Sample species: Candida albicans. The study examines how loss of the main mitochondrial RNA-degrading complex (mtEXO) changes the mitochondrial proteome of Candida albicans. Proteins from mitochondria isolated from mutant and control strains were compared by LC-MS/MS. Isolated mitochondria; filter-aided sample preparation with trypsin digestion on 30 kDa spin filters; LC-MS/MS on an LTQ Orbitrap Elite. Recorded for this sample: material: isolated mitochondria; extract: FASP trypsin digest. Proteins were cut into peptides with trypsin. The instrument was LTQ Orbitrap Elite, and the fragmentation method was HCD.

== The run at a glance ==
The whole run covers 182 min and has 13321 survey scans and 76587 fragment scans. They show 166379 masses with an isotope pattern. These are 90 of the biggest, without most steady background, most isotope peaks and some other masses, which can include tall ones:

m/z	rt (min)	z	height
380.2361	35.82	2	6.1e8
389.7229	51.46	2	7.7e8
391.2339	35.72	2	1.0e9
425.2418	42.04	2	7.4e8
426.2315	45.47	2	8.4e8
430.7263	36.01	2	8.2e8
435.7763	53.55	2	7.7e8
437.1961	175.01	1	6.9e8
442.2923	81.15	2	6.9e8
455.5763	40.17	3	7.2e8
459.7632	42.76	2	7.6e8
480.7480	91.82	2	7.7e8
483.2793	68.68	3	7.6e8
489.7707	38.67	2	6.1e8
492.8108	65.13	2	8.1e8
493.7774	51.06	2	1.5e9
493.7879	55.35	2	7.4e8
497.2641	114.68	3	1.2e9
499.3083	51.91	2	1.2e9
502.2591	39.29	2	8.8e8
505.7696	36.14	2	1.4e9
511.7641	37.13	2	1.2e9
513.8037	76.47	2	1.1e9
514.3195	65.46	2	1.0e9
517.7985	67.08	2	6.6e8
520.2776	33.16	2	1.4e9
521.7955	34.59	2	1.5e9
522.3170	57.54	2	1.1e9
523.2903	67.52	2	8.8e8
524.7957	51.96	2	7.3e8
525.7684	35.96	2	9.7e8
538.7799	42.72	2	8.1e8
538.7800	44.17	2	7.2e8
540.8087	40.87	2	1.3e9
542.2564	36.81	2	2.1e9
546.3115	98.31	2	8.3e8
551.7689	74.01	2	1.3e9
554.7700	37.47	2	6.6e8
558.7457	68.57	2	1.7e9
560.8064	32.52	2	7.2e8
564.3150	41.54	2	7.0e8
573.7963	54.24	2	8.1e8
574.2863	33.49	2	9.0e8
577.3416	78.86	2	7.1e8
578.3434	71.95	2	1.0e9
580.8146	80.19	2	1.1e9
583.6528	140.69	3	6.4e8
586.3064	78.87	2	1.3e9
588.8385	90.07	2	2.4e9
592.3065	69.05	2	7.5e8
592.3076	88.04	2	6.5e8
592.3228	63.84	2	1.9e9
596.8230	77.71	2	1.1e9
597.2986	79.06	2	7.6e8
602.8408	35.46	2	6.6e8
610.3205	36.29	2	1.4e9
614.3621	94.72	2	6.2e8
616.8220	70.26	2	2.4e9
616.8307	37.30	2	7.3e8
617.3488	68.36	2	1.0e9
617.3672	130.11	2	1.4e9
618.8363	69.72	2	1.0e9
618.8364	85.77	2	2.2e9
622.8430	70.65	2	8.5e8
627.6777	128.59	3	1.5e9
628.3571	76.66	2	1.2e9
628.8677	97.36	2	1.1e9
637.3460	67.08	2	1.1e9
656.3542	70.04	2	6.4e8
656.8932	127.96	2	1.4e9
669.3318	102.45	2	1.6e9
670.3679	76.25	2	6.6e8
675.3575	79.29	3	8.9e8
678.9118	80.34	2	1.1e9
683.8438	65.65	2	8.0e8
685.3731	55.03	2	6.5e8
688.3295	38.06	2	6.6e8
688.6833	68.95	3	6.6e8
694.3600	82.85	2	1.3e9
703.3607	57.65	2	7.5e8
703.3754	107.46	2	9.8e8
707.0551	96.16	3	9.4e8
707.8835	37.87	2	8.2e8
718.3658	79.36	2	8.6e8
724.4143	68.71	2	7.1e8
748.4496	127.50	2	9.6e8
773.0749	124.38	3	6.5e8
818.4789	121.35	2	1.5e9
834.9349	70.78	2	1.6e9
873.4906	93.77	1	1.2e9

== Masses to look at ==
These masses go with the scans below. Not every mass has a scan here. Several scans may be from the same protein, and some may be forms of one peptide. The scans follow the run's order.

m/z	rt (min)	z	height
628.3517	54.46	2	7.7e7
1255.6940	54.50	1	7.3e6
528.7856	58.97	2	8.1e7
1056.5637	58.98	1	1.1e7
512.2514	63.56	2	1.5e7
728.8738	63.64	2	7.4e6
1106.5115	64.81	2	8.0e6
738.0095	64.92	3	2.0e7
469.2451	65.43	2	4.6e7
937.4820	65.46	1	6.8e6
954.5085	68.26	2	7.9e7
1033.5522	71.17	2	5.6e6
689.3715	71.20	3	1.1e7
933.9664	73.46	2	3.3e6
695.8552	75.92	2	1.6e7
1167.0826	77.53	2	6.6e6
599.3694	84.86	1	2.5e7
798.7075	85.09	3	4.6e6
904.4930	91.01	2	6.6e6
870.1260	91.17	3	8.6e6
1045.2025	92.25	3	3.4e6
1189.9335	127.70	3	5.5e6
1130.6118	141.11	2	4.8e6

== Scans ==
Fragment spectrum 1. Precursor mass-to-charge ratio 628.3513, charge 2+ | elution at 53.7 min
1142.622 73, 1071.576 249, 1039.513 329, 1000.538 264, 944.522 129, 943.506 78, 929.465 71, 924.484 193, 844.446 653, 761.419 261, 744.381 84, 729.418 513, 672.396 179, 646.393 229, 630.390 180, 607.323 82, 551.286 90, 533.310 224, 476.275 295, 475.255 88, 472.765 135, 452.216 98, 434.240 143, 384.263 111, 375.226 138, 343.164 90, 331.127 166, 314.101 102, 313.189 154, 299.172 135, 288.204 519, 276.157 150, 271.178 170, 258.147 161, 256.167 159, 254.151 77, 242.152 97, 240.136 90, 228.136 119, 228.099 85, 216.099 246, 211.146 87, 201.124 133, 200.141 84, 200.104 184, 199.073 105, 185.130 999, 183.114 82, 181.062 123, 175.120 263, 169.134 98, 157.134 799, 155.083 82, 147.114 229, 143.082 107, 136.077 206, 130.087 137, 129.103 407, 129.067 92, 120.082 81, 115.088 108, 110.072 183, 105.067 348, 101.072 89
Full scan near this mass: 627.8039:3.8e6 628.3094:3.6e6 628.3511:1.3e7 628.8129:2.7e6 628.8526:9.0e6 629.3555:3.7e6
Assignment: LAAGVDGPVTVEK
Confidence: almost certain
Other possibilities: -
From: Mdg1p (MDG1, A0A1D8PFV7)
Fragment annotation: 147.11 y1, 276.16 y2, 375.23 y3, 476.28 y4, 672.40 y6, 729.42 y7, 844.45 y8, 943.51 y9, 1000.54 y10, 1071.58 y11, 1142.62 y12, 185.13 b2, 256.17 b3, 313.19 b4, 129.10 y1-H2O, 130.09 y1-NH3, 258.15 y2-H2O, 157.13 a2, 101.07 internal AG-CO, 115.09 internal AA-CO, 129.07 internal AG, 143.08 internal AA, 155.08 internal GP, 183.11 internal VT-H2O, 200.10 internal AAG, 201.12 internal VT, 228.14 internal AGV, 254.15 internal GPV, 299.17 internal AAGV, 343.16 internal AGVD
Apparently also in the isolation window: SQDYDIVTGTR, 2+, precursor 627.81. Ions: 175.12 y1, 216.10 b2, 331.13 b3, 434.24 y4, 533.31 y5, 646.39 y6, 761.42 y7, 924.48 y8, 1039.51 y9

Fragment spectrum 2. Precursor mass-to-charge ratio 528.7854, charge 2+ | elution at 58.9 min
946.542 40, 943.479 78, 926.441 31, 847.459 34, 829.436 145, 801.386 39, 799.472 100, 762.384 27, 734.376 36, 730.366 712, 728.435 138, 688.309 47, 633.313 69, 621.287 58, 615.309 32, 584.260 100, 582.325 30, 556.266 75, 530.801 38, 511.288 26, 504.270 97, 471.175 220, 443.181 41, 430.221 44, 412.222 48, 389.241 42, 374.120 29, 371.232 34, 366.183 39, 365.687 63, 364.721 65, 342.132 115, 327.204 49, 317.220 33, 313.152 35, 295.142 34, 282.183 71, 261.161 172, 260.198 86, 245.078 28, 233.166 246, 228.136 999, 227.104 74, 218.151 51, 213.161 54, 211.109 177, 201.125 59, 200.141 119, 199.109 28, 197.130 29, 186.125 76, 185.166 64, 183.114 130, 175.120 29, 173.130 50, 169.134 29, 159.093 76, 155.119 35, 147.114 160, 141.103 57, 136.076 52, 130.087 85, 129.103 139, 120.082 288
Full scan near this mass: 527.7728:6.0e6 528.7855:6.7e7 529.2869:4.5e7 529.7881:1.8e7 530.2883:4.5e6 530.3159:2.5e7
Assignment: INVPEDELK
Confidence: almost certain
Other possibilities: -
From: Mdg1p (MDG1, A0A1D8PFV7)
Fragment annotation: 147.11 y1, 260.20 y2, 389.24 y3, 504.27 y4, 633.31 y5, 730.37 y6, 365.69 y6^2, 829.44 y7, 943.48 y8, 228.14 b2, 327.20 b3, 129.10 y1-H2O, 130.09 y1-NH3, 371.23 y3-H2O, 211.11 b2-NH3, 200.14 a2, 169.13 internal VP-CO, 197.13 internal VP, 199.11 internal PE-CO, 227.10 internal PE, 245.08 internal ED, 342.13 internal PED, 374.12 internal EDE, 471.18 internal PEDE, 584.26 internal PEDEL

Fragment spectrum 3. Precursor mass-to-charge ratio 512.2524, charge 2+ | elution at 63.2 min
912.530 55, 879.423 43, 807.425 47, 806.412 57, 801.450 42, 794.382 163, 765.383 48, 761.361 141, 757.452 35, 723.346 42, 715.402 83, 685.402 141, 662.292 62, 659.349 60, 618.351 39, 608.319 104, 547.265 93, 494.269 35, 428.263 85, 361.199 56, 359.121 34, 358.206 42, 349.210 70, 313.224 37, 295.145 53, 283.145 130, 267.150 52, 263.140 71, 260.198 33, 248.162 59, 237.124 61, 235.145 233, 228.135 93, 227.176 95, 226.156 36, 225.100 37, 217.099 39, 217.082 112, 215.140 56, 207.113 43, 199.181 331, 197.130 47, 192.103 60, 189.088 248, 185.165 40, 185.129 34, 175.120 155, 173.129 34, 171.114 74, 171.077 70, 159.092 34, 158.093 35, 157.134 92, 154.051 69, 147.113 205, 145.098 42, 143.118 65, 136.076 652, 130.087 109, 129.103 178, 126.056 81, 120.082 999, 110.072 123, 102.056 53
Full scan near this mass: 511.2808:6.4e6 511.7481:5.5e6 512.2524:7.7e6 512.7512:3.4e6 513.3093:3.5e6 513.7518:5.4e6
Assignment: YVVDGEWR
Confidence: highly likely
Other possibilities: -
From: Mdg1p (MDG1, A0A1D8PFV7)
Fragment annotation: 175.12 y1, 361.20 y2, 547.27 y4, 662.29 y5, 761.36 y6, 263.14 b2, 158.09 y1-NH3, 235.15 a2, 102.06 immonium E, 136.08 immonium Y, 159.09 immonium W

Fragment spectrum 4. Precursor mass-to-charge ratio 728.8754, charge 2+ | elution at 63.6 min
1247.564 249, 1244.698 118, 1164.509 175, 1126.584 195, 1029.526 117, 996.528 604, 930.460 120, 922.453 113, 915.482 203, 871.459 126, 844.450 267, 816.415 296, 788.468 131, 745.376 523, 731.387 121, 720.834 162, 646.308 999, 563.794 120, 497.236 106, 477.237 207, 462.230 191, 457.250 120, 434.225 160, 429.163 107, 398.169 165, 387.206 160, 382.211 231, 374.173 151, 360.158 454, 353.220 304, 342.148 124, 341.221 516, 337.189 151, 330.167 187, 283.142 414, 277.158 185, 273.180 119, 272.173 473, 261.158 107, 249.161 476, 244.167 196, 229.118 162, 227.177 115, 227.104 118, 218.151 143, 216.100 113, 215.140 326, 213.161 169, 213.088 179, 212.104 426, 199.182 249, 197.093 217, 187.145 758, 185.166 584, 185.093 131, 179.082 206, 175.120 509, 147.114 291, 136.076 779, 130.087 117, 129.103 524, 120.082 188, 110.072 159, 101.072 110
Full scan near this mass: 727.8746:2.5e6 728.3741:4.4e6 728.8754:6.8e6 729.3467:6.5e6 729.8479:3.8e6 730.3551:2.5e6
Assignment: TLDPNAVVPDSEAK at M+1
Confidence: almost certain
Other possibilities: -
From: Mdg1p (MDG1, A0A1D8PFV7)
Fragment annotation: 147.11 y1, 218.15 y2, 434.23 y4, 646.31 y6, 745.38 y7, 844.45 y8, 915.48 y9, 1029.53 y10, 1126.58 y11, 563.79 y11^2, 215.14 b2, 330.17 b3, 129.10 y1-H2O, 130.09 y1-NH3, 187.15 a2, 283.14 internal PNA, 382.21 internal PNAV, 398.17 internal DPNA, 429.16 internal PDSE

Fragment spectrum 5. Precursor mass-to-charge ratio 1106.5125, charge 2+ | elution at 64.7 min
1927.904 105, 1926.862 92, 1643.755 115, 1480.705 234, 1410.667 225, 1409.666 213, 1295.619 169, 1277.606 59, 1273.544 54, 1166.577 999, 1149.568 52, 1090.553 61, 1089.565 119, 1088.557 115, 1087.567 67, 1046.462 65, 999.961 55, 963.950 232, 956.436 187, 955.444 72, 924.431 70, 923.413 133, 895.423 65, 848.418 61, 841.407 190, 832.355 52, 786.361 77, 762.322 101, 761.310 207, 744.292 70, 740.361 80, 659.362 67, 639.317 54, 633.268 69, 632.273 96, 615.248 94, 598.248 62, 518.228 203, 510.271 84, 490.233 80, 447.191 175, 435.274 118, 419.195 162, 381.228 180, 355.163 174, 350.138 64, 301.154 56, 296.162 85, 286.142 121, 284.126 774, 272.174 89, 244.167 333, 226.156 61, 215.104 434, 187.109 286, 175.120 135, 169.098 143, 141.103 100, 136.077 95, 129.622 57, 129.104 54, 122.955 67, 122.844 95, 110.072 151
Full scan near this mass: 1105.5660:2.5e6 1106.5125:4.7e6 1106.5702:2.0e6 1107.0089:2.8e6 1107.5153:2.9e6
Assignment: DVAPADYANEPIDTTEEHPK
Confidence: almost certain
Other possibilities: -
From: Mdg1p (MDG1, A0A1D8PFV7)
Fragment annotation: 244.17 y2, 381.23 y3, 510.27 y4, 639.32 y5, 740.36 y6, 841.41 y7, 956.44 y8, 1166.58 y10, 1295.62 y11, 1409.67 y12, 1480.71 y13, 1643.76 y14, 1926.86 y17, 963.95 y17^2, 215.10 b2, 286.14 b3, 1046.46 b10, 129.10 y1-H2O, 226.16 y2-H2O, 1277.61 y11-H2O, 955.44 y17-NH3^2, 187.11 a2, 141.10 internal AP-CO, 169.10 internal AP, 284.13 internal PAD, 350.14 internal ADY, 355.16 internal APAD, 447.19 internal PADY, 518.23 internal PADYA, 632.27 internal PADYAN, 110.07 immonium H, 136.08 immonium Y, 1410.67 y12 iso1

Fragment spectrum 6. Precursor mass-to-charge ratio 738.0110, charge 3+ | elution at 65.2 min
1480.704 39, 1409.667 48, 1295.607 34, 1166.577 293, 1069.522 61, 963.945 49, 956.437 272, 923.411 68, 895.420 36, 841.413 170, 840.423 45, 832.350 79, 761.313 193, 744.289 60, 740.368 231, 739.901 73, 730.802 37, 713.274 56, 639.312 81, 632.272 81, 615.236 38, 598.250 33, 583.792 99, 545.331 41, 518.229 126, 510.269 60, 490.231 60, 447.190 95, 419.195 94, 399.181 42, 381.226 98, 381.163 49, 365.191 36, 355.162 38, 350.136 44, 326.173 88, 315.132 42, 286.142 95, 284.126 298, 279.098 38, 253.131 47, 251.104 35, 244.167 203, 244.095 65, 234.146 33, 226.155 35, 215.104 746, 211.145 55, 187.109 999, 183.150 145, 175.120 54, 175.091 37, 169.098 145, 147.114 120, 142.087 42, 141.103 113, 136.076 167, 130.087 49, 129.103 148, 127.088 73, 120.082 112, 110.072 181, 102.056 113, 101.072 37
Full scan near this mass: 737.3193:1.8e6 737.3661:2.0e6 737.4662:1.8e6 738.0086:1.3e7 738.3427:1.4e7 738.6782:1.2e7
The same neutral mass as scan 5, at another charge and at about the same time. The peaks in common include scan 5's y5, y6, y7, y8, y10, y12, y13 and y17^2.
Assignment: DVAPADYANEPIDTTEEHPK
Confidence: almost certain
Other possibilities: -
From: Mdg1p (MDG1, A0A1D8PFV7)
Fragment annotation: 147.11 y1, 244.17 y2, 381.23 y3, 510.27 y4, 639.31 y5, 740.37 y6, 841.41 y7, 956.44 y8, 1069.52 y9, 1166.58 y10, 583.79 y10^2, 1409.67 y12, 1480.70 y13, 963.95 y17^2, 215.10 b2, 286.14 b3, 129.10 y1-H2O, 130.09 y1-NH3, 226.16 y2-H2O, 187.11 a2, 141.10 internal AP-CO, 169.10 internal AP, 183.15 internal PI-CO, 211.15 internal PI, 244.10 internal NE, 251.10 internal DY-CO, 279.10 internal DY, 284.13 internal PAD, 315.13 internal ANE, 326.17 internal PID, 350.14 internal ADY, 355.16 internal APAD, 447.19 internal PADY, 518.23 internal PADYA, 632.27 internal PADYAN, 102.06 immonium E, 110.07 immonium H, 136.08 immonium Y

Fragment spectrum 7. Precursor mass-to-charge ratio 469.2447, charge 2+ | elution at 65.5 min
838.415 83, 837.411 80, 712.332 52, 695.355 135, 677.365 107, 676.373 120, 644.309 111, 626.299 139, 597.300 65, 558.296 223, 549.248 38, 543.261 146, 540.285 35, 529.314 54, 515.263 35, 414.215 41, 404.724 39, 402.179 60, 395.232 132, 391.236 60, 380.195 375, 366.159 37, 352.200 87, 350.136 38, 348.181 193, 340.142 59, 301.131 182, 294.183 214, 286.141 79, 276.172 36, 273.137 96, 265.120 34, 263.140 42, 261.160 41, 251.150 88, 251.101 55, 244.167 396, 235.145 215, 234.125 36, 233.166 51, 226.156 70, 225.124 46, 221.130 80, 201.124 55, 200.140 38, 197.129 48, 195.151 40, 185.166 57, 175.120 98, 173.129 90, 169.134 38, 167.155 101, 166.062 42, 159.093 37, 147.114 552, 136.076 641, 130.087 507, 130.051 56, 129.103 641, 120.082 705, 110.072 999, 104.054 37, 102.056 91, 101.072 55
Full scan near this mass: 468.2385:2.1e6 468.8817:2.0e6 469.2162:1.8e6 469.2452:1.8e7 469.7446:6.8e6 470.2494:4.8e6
Assignment: [Acetyl]-SLHYTFK
Confidence: almost certain
Other possibilities: -
From: Mdg1p (MDG1, A0A1D8PFV7)
Fragment annotation: 147.11 y1, 294.18 y2, 395.23 y3, 558.30 y4, 695.36 y5, 348.18 y5^2, 404.72 y6^2, 130.05 b1, 380.20 b3, 543.26 b4, 644.31 b5, 129.10 y1-H2O, 130.09 y1-NH3, 276.17 y2-H2O, 540.29 y4-H2O, 225.12 b2-H2O, 626.30 b5-H2O, 102.06 a1, 352.20 a3, 515.26 a4, 251.15 internal LH, 265.12 internal YT, 273.14 internal HY-CO, 301.13 internal HY, 402.18 internal HYT, 414.22 internal LHY, 549.25 internal HYTF, 110.07 immonium H, 120.08 immonium F, 136.08 immonium Y

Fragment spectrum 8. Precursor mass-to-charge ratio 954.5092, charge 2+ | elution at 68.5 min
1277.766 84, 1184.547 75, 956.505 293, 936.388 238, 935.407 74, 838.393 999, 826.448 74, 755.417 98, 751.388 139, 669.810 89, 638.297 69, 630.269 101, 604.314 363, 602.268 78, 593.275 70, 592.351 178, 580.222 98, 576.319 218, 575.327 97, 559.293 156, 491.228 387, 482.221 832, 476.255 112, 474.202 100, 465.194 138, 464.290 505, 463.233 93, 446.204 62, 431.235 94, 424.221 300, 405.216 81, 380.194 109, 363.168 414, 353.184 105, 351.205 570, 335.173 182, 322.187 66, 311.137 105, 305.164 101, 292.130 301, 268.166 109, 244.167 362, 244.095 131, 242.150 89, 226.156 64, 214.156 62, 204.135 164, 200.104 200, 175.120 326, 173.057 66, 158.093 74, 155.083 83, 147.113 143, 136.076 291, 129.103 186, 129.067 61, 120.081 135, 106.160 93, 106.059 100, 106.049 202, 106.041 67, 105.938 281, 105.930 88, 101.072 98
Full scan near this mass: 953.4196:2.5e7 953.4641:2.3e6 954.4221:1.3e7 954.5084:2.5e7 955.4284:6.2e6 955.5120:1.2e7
Assignment: EEPHHPSLAGEPGIVIPK at M+1
Confidence: less likely
Other possibilities: -
From: Mdg1p (MDG1, A0A1D8PFV7), if the peptide is right
Fragment annotation: 147.11 y1, 244.17 y2, 1277.77 y13, 630.27 b5, 1184.55 b11, 669.81 b13^2, 129.10 y1-H2O, 226.16 y2-H2O, 602.27 a5

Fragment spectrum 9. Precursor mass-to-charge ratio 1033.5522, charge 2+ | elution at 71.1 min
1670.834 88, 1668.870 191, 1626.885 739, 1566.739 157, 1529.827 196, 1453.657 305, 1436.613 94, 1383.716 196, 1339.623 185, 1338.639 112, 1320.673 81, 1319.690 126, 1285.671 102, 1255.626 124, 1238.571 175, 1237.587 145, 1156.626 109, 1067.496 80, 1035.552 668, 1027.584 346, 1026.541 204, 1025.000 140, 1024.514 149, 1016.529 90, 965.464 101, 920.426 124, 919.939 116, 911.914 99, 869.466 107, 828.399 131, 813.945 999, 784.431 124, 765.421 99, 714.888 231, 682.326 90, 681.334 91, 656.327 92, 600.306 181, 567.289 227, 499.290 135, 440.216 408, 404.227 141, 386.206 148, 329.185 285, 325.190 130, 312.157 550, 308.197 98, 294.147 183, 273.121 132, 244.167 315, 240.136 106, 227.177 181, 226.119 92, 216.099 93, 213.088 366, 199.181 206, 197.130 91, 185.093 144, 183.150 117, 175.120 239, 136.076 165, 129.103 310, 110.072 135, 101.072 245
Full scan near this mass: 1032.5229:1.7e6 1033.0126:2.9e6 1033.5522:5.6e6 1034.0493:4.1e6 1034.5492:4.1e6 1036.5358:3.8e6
Assignment: DPVQPPIYEPQTSIEKPK
Confidence: highly likely
Other possibilities: -
From: Mdg1p (MDG1, A0A1D8PFV7)
Fragment annotation: 244.17 y2, 1027.58 y9, 1156.63 y10, 1319.69 y11, 1529.83 y13, 765.42 y13^2, 1626.89 y14, 813.95 y14^2, 213.09 b2, 312.16 b3, 440.22 b4, 129.10 y1-H2O, 869.47 y15-NH3^2, 294.15 b3-H2O, 185.09 a2, 308.20 internal PPI, 325.19 internal PVQ, 600.31 internal PPIYE, 656.33 internal PQTSIE, 101.07 immonium Q, 136.08 immonium Y

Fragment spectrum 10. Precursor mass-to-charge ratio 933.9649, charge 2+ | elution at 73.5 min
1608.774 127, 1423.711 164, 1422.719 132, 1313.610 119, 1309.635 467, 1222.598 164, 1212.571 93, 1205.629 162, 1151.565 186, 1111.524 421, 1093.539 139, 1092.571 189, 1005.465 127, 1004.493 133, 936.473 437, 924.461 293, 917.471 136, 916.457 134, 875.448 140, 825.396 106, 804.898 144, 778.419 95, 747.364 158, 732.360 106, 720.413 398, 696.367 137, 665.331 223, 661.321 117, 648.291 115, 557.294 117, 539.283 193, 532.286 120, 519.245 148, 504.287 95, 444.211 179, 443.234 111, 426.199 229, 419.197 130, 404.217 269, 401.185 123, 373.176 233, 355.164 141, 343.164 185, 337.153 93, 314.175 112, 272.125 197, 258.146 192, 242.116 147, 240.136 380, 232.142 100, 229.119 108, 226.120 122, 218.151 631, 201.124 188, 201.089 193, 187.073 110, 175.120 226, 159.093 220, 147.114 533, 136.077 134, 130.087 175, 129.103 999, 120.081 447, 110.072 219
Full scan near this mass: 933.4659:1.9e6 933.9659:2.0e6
Assignment: EKDALSAFEKVEDADAK at M+1
Confidence: almost certain
Other possibilities: -
From: Mdg1p (MDG1, A0A1D8PFV7)
Fragment annotation: 147.11 y1, 218.15 y2, 404.22 y4, 519.25 y5, 648.29 y6, 747.36 y7, 875.45 y8, 1004.49 y9, 1151.57 y10, 1222.60 y11, 1309.64 y12, 1422.72 y13, 1608.77 y15, 804.90 y15^2, 258.15 b2, 373.18 b3, 444.21 b4, 557.29 b5, 129.10 y1-H2O, 130.09 y1-NH3, 201.12 y2-NH3, 240.14 b2-H2O, 355.16 b3-H2O, 426.20 b4-H2O, 539.28 b5-H2O, 924.46 p-H2O^2, 187.07 internal DA, 229.12 internal VE, 504.29 internal FEKV, 120.08 immonium F, 1423.71 y13 iso1

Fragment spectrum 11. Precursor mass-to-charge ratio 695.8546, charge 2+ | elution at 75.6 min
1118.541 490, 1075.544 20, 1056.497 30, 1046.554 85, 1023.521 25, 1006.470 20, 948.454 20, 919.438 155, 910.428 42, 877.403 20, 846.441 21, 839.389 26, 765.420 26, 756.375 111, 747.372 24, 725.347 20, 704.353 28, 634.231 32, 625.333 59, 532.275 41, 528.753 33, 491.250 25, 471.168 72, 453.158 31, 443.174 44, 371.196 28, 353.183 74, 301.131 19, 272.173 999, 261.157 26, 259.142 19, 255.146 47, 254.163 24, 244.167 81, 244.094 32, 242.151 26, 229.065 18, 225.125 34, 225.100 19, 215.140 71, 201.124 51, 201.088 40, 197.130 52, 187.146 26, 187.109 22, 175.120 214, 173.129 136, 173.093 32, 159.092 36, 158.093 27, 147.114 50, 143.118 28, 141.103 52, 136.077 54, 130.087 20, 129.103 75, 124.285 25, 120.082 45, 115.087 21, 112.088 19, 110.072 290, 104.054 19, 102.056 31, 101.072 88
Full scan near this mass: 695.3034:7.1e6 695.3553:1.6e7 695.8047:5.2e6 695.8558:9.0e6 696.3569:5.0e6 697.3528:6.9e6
Assignment: SLDQTVDSVAMPK
Confidence: highly likely
Other possibilities: -
From: Mdg1p (MDG1, A0A1D8PFV7)
Fragment annotation: 147.11 y1, 244.17 y2, 747.37 y7, 846.44 y8, 1075.54 y10, 201.12 b2, 129.10 y1-H2O, 130.09 y1-NH3, 173.13 a2, 101.07 immonium Q, 104.05 immonium M

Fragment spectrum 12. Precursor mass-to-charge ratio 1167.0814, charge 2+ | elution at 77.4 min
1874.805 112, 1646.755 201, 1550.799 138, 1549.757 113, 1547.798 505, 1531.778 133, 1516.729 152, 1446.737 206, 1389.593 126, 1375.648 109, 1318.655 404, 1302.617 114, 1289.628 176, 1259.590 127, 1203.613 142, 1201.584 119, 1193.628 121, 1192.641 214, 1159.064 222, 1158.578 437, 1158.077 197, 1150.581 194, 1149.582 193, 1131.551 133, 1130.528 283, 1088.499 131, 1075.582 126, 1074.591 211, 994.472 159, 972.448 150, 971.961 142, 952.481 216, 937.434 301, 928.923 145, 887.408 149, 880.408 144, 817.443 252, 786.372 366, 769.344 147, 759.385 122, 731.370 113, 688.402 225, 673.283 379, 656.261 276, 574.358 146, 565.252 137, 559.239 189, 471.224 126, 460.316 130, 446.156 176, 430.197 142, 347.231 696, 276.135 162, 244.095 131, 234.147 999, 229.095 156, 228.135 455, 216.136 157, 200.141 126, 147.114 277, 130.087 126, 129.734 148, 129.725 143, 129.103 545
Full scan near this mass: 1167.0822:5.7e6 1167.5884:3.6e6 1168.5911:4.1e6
Assignment: INSDENITKDESGIENNIISK
Confidence: almost certain
Other possibilities: -
From: Mdg1p (MDG1, A0A1D8PFV7)
Fragment annotation: 147.11 y1, 234.15 y2, 347.23 y3, 460.32 y4, 574.36 y5, 688.40 y6, 817.44 y7, 1074.59 y10, 1203.61 y11, 1318.66 y12, 1446.74 y13, 1547.80 y14, 952.48 y17^2, 228.14 b2, 430.20 b4, 559.24 b5, 673.28 b6, 786.37 b7, 887.41 b8, 1130.53 b10, 1259.59 b11, 1516.73 b14, 880.41 b16^2, 937.43 b17^2, 129.10 y1-H2O, 130.09 y1-NH3, 216.14 y2-H2O, 656.26 b6-NH3, 769.34 b7-NH3, 928.92 b17-NH3^2, 200.14 a2, 1158.08 p-H2O^2, 1158.58 p-NH3^2, 229.10 internal NN, 244.10 internal EN, 446.16 internal NSDE, 471.22 internal IENN

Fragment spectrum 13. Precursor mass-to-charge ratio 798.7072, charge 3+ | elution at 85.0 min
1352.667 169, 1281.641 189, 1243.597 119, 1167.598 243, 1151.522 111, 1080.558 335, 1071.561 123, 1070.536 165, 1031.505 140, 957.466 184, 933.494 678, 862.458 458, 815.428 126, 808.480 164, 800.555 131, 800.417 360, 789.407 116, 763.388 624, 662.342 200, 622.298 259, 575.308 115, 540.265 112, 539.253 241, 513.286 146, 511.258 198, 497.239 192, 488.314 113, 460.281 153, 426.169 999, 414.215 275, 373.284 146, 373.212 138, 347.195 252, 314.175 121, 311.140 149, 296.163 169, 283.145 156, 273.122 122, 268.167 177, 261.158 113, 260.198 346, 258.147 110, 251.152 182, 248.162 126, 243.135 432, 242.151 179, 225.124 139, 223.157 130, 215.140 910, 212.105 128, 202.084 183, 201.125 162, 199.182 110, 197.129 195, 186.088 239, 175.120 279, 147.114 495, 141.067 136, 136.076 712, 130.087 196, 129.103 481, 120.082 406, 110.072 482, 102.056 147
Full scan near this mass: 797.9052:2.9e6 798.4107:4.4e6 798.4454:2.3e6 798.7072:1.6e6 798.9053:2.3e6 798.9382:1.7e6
Assignment: no confident match
A peptide near this m/z would explain some peaks: ELANSFAVTSDIAEK, 2+, precursor 797.90. Ions: 147.11 y1, 243.14 b2, 347.20 y3, 575.31 y5, 763.39 y7, 933.49 y9, 1080.56 y10, 1281.64 y12, 1352.67 y13

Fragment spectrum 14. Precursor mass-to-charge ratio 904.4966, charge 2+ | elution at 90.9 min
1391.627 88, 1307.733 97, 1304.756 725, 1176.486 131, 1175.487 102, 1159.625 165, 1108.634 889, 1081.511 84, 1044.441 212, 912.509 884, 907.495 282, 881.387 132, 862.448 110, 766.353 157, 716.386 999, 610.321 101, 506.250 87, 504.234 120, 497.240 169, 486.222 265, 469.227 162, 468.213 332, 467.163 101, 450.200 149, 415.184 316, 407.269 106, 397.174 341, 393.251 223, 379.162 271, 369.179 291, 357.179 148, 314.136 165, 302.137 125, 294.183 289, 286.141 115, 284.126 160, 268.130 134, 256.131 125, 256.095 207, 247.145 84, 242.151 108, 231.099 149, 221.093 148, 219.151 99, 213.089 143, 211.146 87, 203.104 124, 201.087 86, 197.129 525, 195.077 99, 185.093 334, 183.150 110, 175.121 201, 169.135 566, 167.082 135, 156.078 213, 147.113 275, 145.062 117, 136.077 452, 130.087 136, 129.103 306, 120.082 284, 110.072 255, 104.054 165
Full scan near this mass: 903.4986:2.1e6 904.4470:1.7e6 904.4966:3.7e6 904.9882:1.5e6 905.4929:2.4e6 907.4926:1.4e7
Assignment: ETTTAPVPVPVPIEETK
Confidence: highly likely
Other possibilities: -
From: Mdg1p (MDG1, A0A1D8PFV7)
Fragment annotation: 147.11 y1, 506.25 y4, 716.39 y6, 912.51 y8, 1108.63 y10, 1304.76 y12, 231.10 b2, 504.23 b5, 129.10 y1-H2O, 130.09 y1-NH3, 213.09 b2-H2O, 314.14 b3-H2O, 415.18 b4-H2O, 486.22 b5-H2O, 203.10 a2, 294.18 internal PVP, 393.25 internal PVPV, 407.27 internal PVPI

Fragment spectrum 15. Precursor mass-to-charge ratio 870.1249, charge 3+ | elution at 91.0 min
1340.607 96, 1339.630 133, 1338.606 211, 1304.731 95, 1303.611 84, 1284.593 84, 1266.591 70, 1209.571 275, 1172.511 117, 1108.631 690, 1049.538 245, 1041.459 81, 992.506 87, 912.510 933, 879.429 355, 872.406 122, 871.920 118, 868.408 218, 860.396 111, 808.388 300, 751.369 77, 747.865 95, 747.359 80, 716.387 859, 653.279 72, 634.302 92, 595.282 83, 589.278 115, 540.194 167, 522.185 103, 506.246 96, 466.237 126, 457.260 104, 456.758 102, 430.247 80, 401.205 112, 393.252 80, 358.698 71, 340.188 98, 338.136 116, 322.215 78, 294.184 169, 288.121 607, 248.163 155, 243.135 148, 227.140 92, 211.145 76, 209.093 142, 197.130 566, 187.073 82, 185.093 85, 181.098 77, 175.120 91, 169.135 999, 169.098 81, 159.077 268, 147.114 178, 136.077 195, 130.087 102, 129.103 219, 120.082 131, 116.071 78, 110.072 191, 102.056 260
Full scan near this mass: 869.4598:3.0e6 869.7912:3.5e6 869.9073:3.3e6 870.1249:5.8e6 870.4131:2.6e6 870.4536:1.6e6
Assignment: EPESDIKETTTAPVPVPVPIEETK at M+2
Confidence: highly likely
Other possibilities: -
From: Mdg1p (MDG1, A0A1D8PFV7)
Fragment annotation: 147.11 y1, 248.16 y2, 506.25 y4, 716.39 y6, 358.70 y6^2, 912.51 y8, 456.76 y8^2, 1108.63 y10, 129.10 y1-H2O, 130.09 y1-NH3, 116.07 y2-NH3^2, 209.09 b2-H2O, 338.14 b3-H2O, 540.19 b5-H2O, 653.28 b6-H2O, 1284.59 b12-H2O, 102.06 a1, 294.18 internal PVP, 340.19 internal PIE, 393.25 internal PVPV, 457.26 y8^2 iso1

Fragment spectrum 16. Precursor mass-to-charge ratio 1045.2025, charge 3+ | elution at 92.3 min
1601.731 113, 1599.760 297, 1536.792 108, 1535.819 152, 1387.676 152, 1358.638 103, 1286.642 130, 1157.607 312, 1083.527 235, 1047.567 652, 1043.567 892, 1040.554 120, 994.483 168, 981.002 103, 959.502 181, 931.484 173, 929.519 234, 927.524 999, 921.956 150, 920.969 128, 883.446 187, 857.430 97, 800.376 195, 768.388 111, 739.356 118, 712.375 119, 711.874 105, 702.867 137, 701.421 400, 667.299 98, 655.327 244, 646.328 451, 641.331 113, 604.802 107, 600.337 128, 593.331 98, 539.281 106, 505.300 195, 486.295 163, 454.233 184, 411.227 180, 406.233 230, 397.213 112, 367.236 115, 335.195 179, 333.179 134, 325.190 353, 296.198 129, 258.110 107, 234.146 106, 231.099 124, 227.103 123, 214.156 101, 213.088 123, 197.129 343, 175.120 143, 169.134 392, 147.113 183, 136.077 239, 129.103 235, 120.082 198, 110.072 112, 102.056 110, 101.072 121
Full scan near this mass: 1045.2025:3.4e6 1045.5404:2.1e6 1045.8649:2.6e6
Assignment: AEPVVDQTTAAPIPVQETETEPEPVVATSK
Confidence: highly likely
Other possibilities: -
From: Mdg1p (MDG1, A0A1D8PFV7)
Fragment annotation: 147.11 y1, 234.15 y2, 335.20 y3, 406.23 y4, 505.30 y5, 701.42 y7, 927.52 y9, 1157.61 y11, 1286.64 y12, 1387.68 y13, 920.97 y17^2, 397.21 b4, 739.36 b7, 1083.53 b11, 129.10 y1-H2O, 994.48 b10-H2O, 296.20 internal PVV, 325.19 internal PVQ, 367.24 internal PVVA, 411.23 internal PVVD, 454.23 internal PVQE, 539.28 internal PVVDQ, 593.33 internal PEPVVA, 101.07 immonium Q, 102.06 immonium E

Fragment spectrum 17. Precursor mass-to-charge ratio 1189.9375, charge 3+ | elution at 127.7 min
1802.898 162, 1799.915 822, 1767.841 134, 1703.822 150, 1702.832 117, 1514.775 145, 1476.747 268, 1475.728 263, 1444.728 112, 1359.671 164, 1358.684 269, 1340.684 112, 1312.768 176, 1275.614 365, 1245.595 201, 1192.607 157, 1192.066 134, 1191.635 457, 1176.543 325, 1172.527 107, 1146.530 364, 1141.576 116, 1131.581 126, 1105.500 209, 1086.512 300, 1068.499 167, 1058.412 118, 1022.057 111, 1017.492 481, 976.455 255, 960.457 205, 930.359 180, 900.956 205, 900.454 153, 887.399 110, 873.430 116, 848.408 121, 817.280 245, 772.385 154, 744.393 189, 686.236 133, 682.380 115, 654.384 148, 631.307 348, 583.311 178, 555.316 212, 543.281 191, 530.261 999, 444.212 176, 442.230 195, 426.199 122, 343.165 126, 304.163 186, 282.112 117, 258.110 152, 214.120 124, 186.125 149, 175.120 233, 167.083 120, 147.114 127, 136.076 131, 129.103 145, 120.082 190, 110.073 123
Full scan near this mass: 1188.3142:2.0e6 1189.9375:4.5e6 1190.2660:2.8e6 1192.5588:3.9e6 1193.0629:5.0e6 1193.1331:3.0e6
Assignment: NVTEVGTANAEPDSLVAVPSTGVLVEGSELTPEER at M+1
Confidence: almost certain
Other possibilities: -
From: Mdg1p (MDG1, A0A1D8PFV7)
Fragment annotation: 175.12 y1, 304.16 y2, 530.26 y4, 631.31 y5, 744.39 y6, 873.43 y7, 960.46 y8, 1017.49 y9, 1146.53 y10, 1245.60 y11, 1358.68 y12, 1514.78 y14, 1702.83 y16, 1799.92 y17, 900.45 y17^2, 1192.61 y23^2, 214.12 b2, 444.21 b4, 543.28 b5, 772.39 b8, 1086.51 b11, 1767.84 b18, 1340.68 y12-H2O, 1475.73 y29-NH3^2, 426.20 b4-H2O, 1068.50 b11-H2O, 186.13 a2, 343.17 internal PSTG, 442.23 internal PSTGV, 555.32 internal PSTGVL, 583.31 internal PDSLVA, 900.96 y17^2 iso1, 1703.82 y16 iso1

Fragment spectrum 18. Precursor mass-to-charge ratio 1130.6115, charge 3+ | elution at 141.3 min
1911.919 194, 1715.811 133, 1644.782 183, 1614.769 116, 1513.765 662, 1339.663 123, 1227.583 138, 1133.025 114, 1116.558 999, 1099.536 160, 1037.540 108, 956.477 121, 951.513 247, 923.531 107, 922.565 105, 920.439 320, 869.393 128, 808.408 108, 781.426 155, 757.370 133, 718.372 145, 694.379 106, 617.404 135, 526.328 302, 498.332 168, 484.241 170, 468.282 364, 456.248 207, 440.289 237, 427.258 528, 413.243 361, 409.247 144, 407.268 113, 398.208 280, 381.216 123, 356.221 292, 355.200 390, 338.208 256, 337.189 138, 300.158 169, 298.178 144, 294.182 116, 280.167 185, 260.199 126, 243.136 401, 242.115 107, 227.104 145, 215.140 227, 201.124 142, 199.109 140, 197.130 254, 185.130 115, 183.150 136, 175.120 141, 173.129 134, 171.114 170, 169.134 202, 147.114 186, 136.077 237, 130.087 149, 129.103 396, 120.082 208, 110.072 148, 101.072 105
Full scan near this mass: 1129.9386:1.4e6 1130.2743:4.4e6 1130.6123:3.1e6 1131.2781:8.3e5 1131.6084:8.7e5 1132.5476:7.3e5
Assignment: ELIAVPGSLIPESGLPVTTPTAQPVSDNQDTLK at M+2
Confidence: highly likely
Other possibilities: -
From: Mdg1p (MDG1, A0A1D8PFV7)
Fragment annotation: 147.11 y1, 260.20 y2, 718.37 y6, 920.44 y8, 1116.56 y10, 1513.77 y14, 243.14 b2, 356.22 b3, 427.26 b4, 526.33 b5, 129.10 y1-H2O, 130.09 y1-NH3, 1099.54 y10-NH3, 1227.58 y11-NH3, 338.21 b3-H2O, 409.25 b4-H2O, 215.14 a2, 498.33 a5, 169.13 internal VP-CO, 171.11 internal AV, 173.13 internal SL-CO, 185.13 internal IA, 197.13 internal VP, 199.11 internal TP, 201.12 internal SL, 227.10 internal PE, 242.12 internal PGS, 280.17 internal PVT-H2O, 298.18 internal PVT, 300.16 internal TTP, 355.20 internal PGSL, 398.21 internal PTAQ, 468.28 internal PGSLI, 484.24 internal PESGL, 101.07 immonium Q

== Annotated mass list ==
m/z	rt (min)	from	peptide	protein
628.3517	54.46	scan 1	LAAGVDGPVTVEK	MDG1
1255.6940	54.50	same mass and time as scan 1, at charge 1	LAAGVDGPVTVEK	MDG1
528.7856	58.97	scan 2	INVPEDELK	MDG1
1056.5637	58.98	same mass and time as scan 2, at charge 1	INVPEDELK	MDG1
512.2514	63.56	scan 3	YVVDGEWR	MDG1
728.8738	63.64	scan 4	TLDPNAVVPDSEAK at M+1	MDG1
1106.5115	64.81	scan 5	DVAPADYANEPIDTTEEHPK	MDG1
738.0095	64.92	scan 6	DVAPADYANEPIDTTEEHPK	MDG1
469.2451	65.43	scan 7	[Acetyl]-SLHYTFK	MDG1
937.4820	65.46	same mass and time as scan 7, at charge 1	[Acetyl]-SLHYTFK	MDG1
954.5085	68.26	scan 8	EEPHHPSLAGEPGIVIPK at M+1 (only a guess)	MDG1, if the peptide is right
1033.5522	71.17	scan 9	DPVQPPIYEPQTSIEKPK	MDG1
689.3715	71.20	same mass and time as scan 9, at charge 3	DPVQPPIYEPQTSIEKPK	MDG1
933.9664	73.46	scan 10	EKDALSAFEKVEDADAK at M+1	MDG1
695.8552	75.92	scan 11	SLDQTVDSVAMPK	MDG1
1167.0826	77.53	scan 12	INSDENITKDESGIENNIISK	MDG1
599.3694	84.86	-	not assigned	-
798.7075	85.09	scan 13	not assigned	-
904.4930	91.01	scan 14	ETTTAPVPVPVPIEETK	MDG1
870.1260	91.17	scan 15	EPESDIKETTTAPVPVPVPIEETK at M+2	MDG1
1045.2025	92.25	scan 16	AEPVVDQTTAAPIPVQETETEPEPVVATSK	MDG1
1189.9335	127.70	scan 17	NVTEVGTANAEPDSLVAVPSTGVLVEGSELTPEER at M+1	MDG1
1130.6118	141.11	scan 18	ELIAVPGSLIPESGLPVTTPTAQPVSDNQDTLK at M+2	MDG1

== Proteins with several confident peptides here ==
- Scans 1, 2, 3, 4, 5, 6, 7, 9, 10, 11, 12, 14, 15, 16, 17 and 18: 15 peptides of Mdg1p (MDG1, A0A1D8PFV7). These scans cover residues 2-8, 56-84, 89-121, 146-162, 235-269, 368-385, 419-519 and 587-608 of its 660 residues. Scan 8 may belong here too.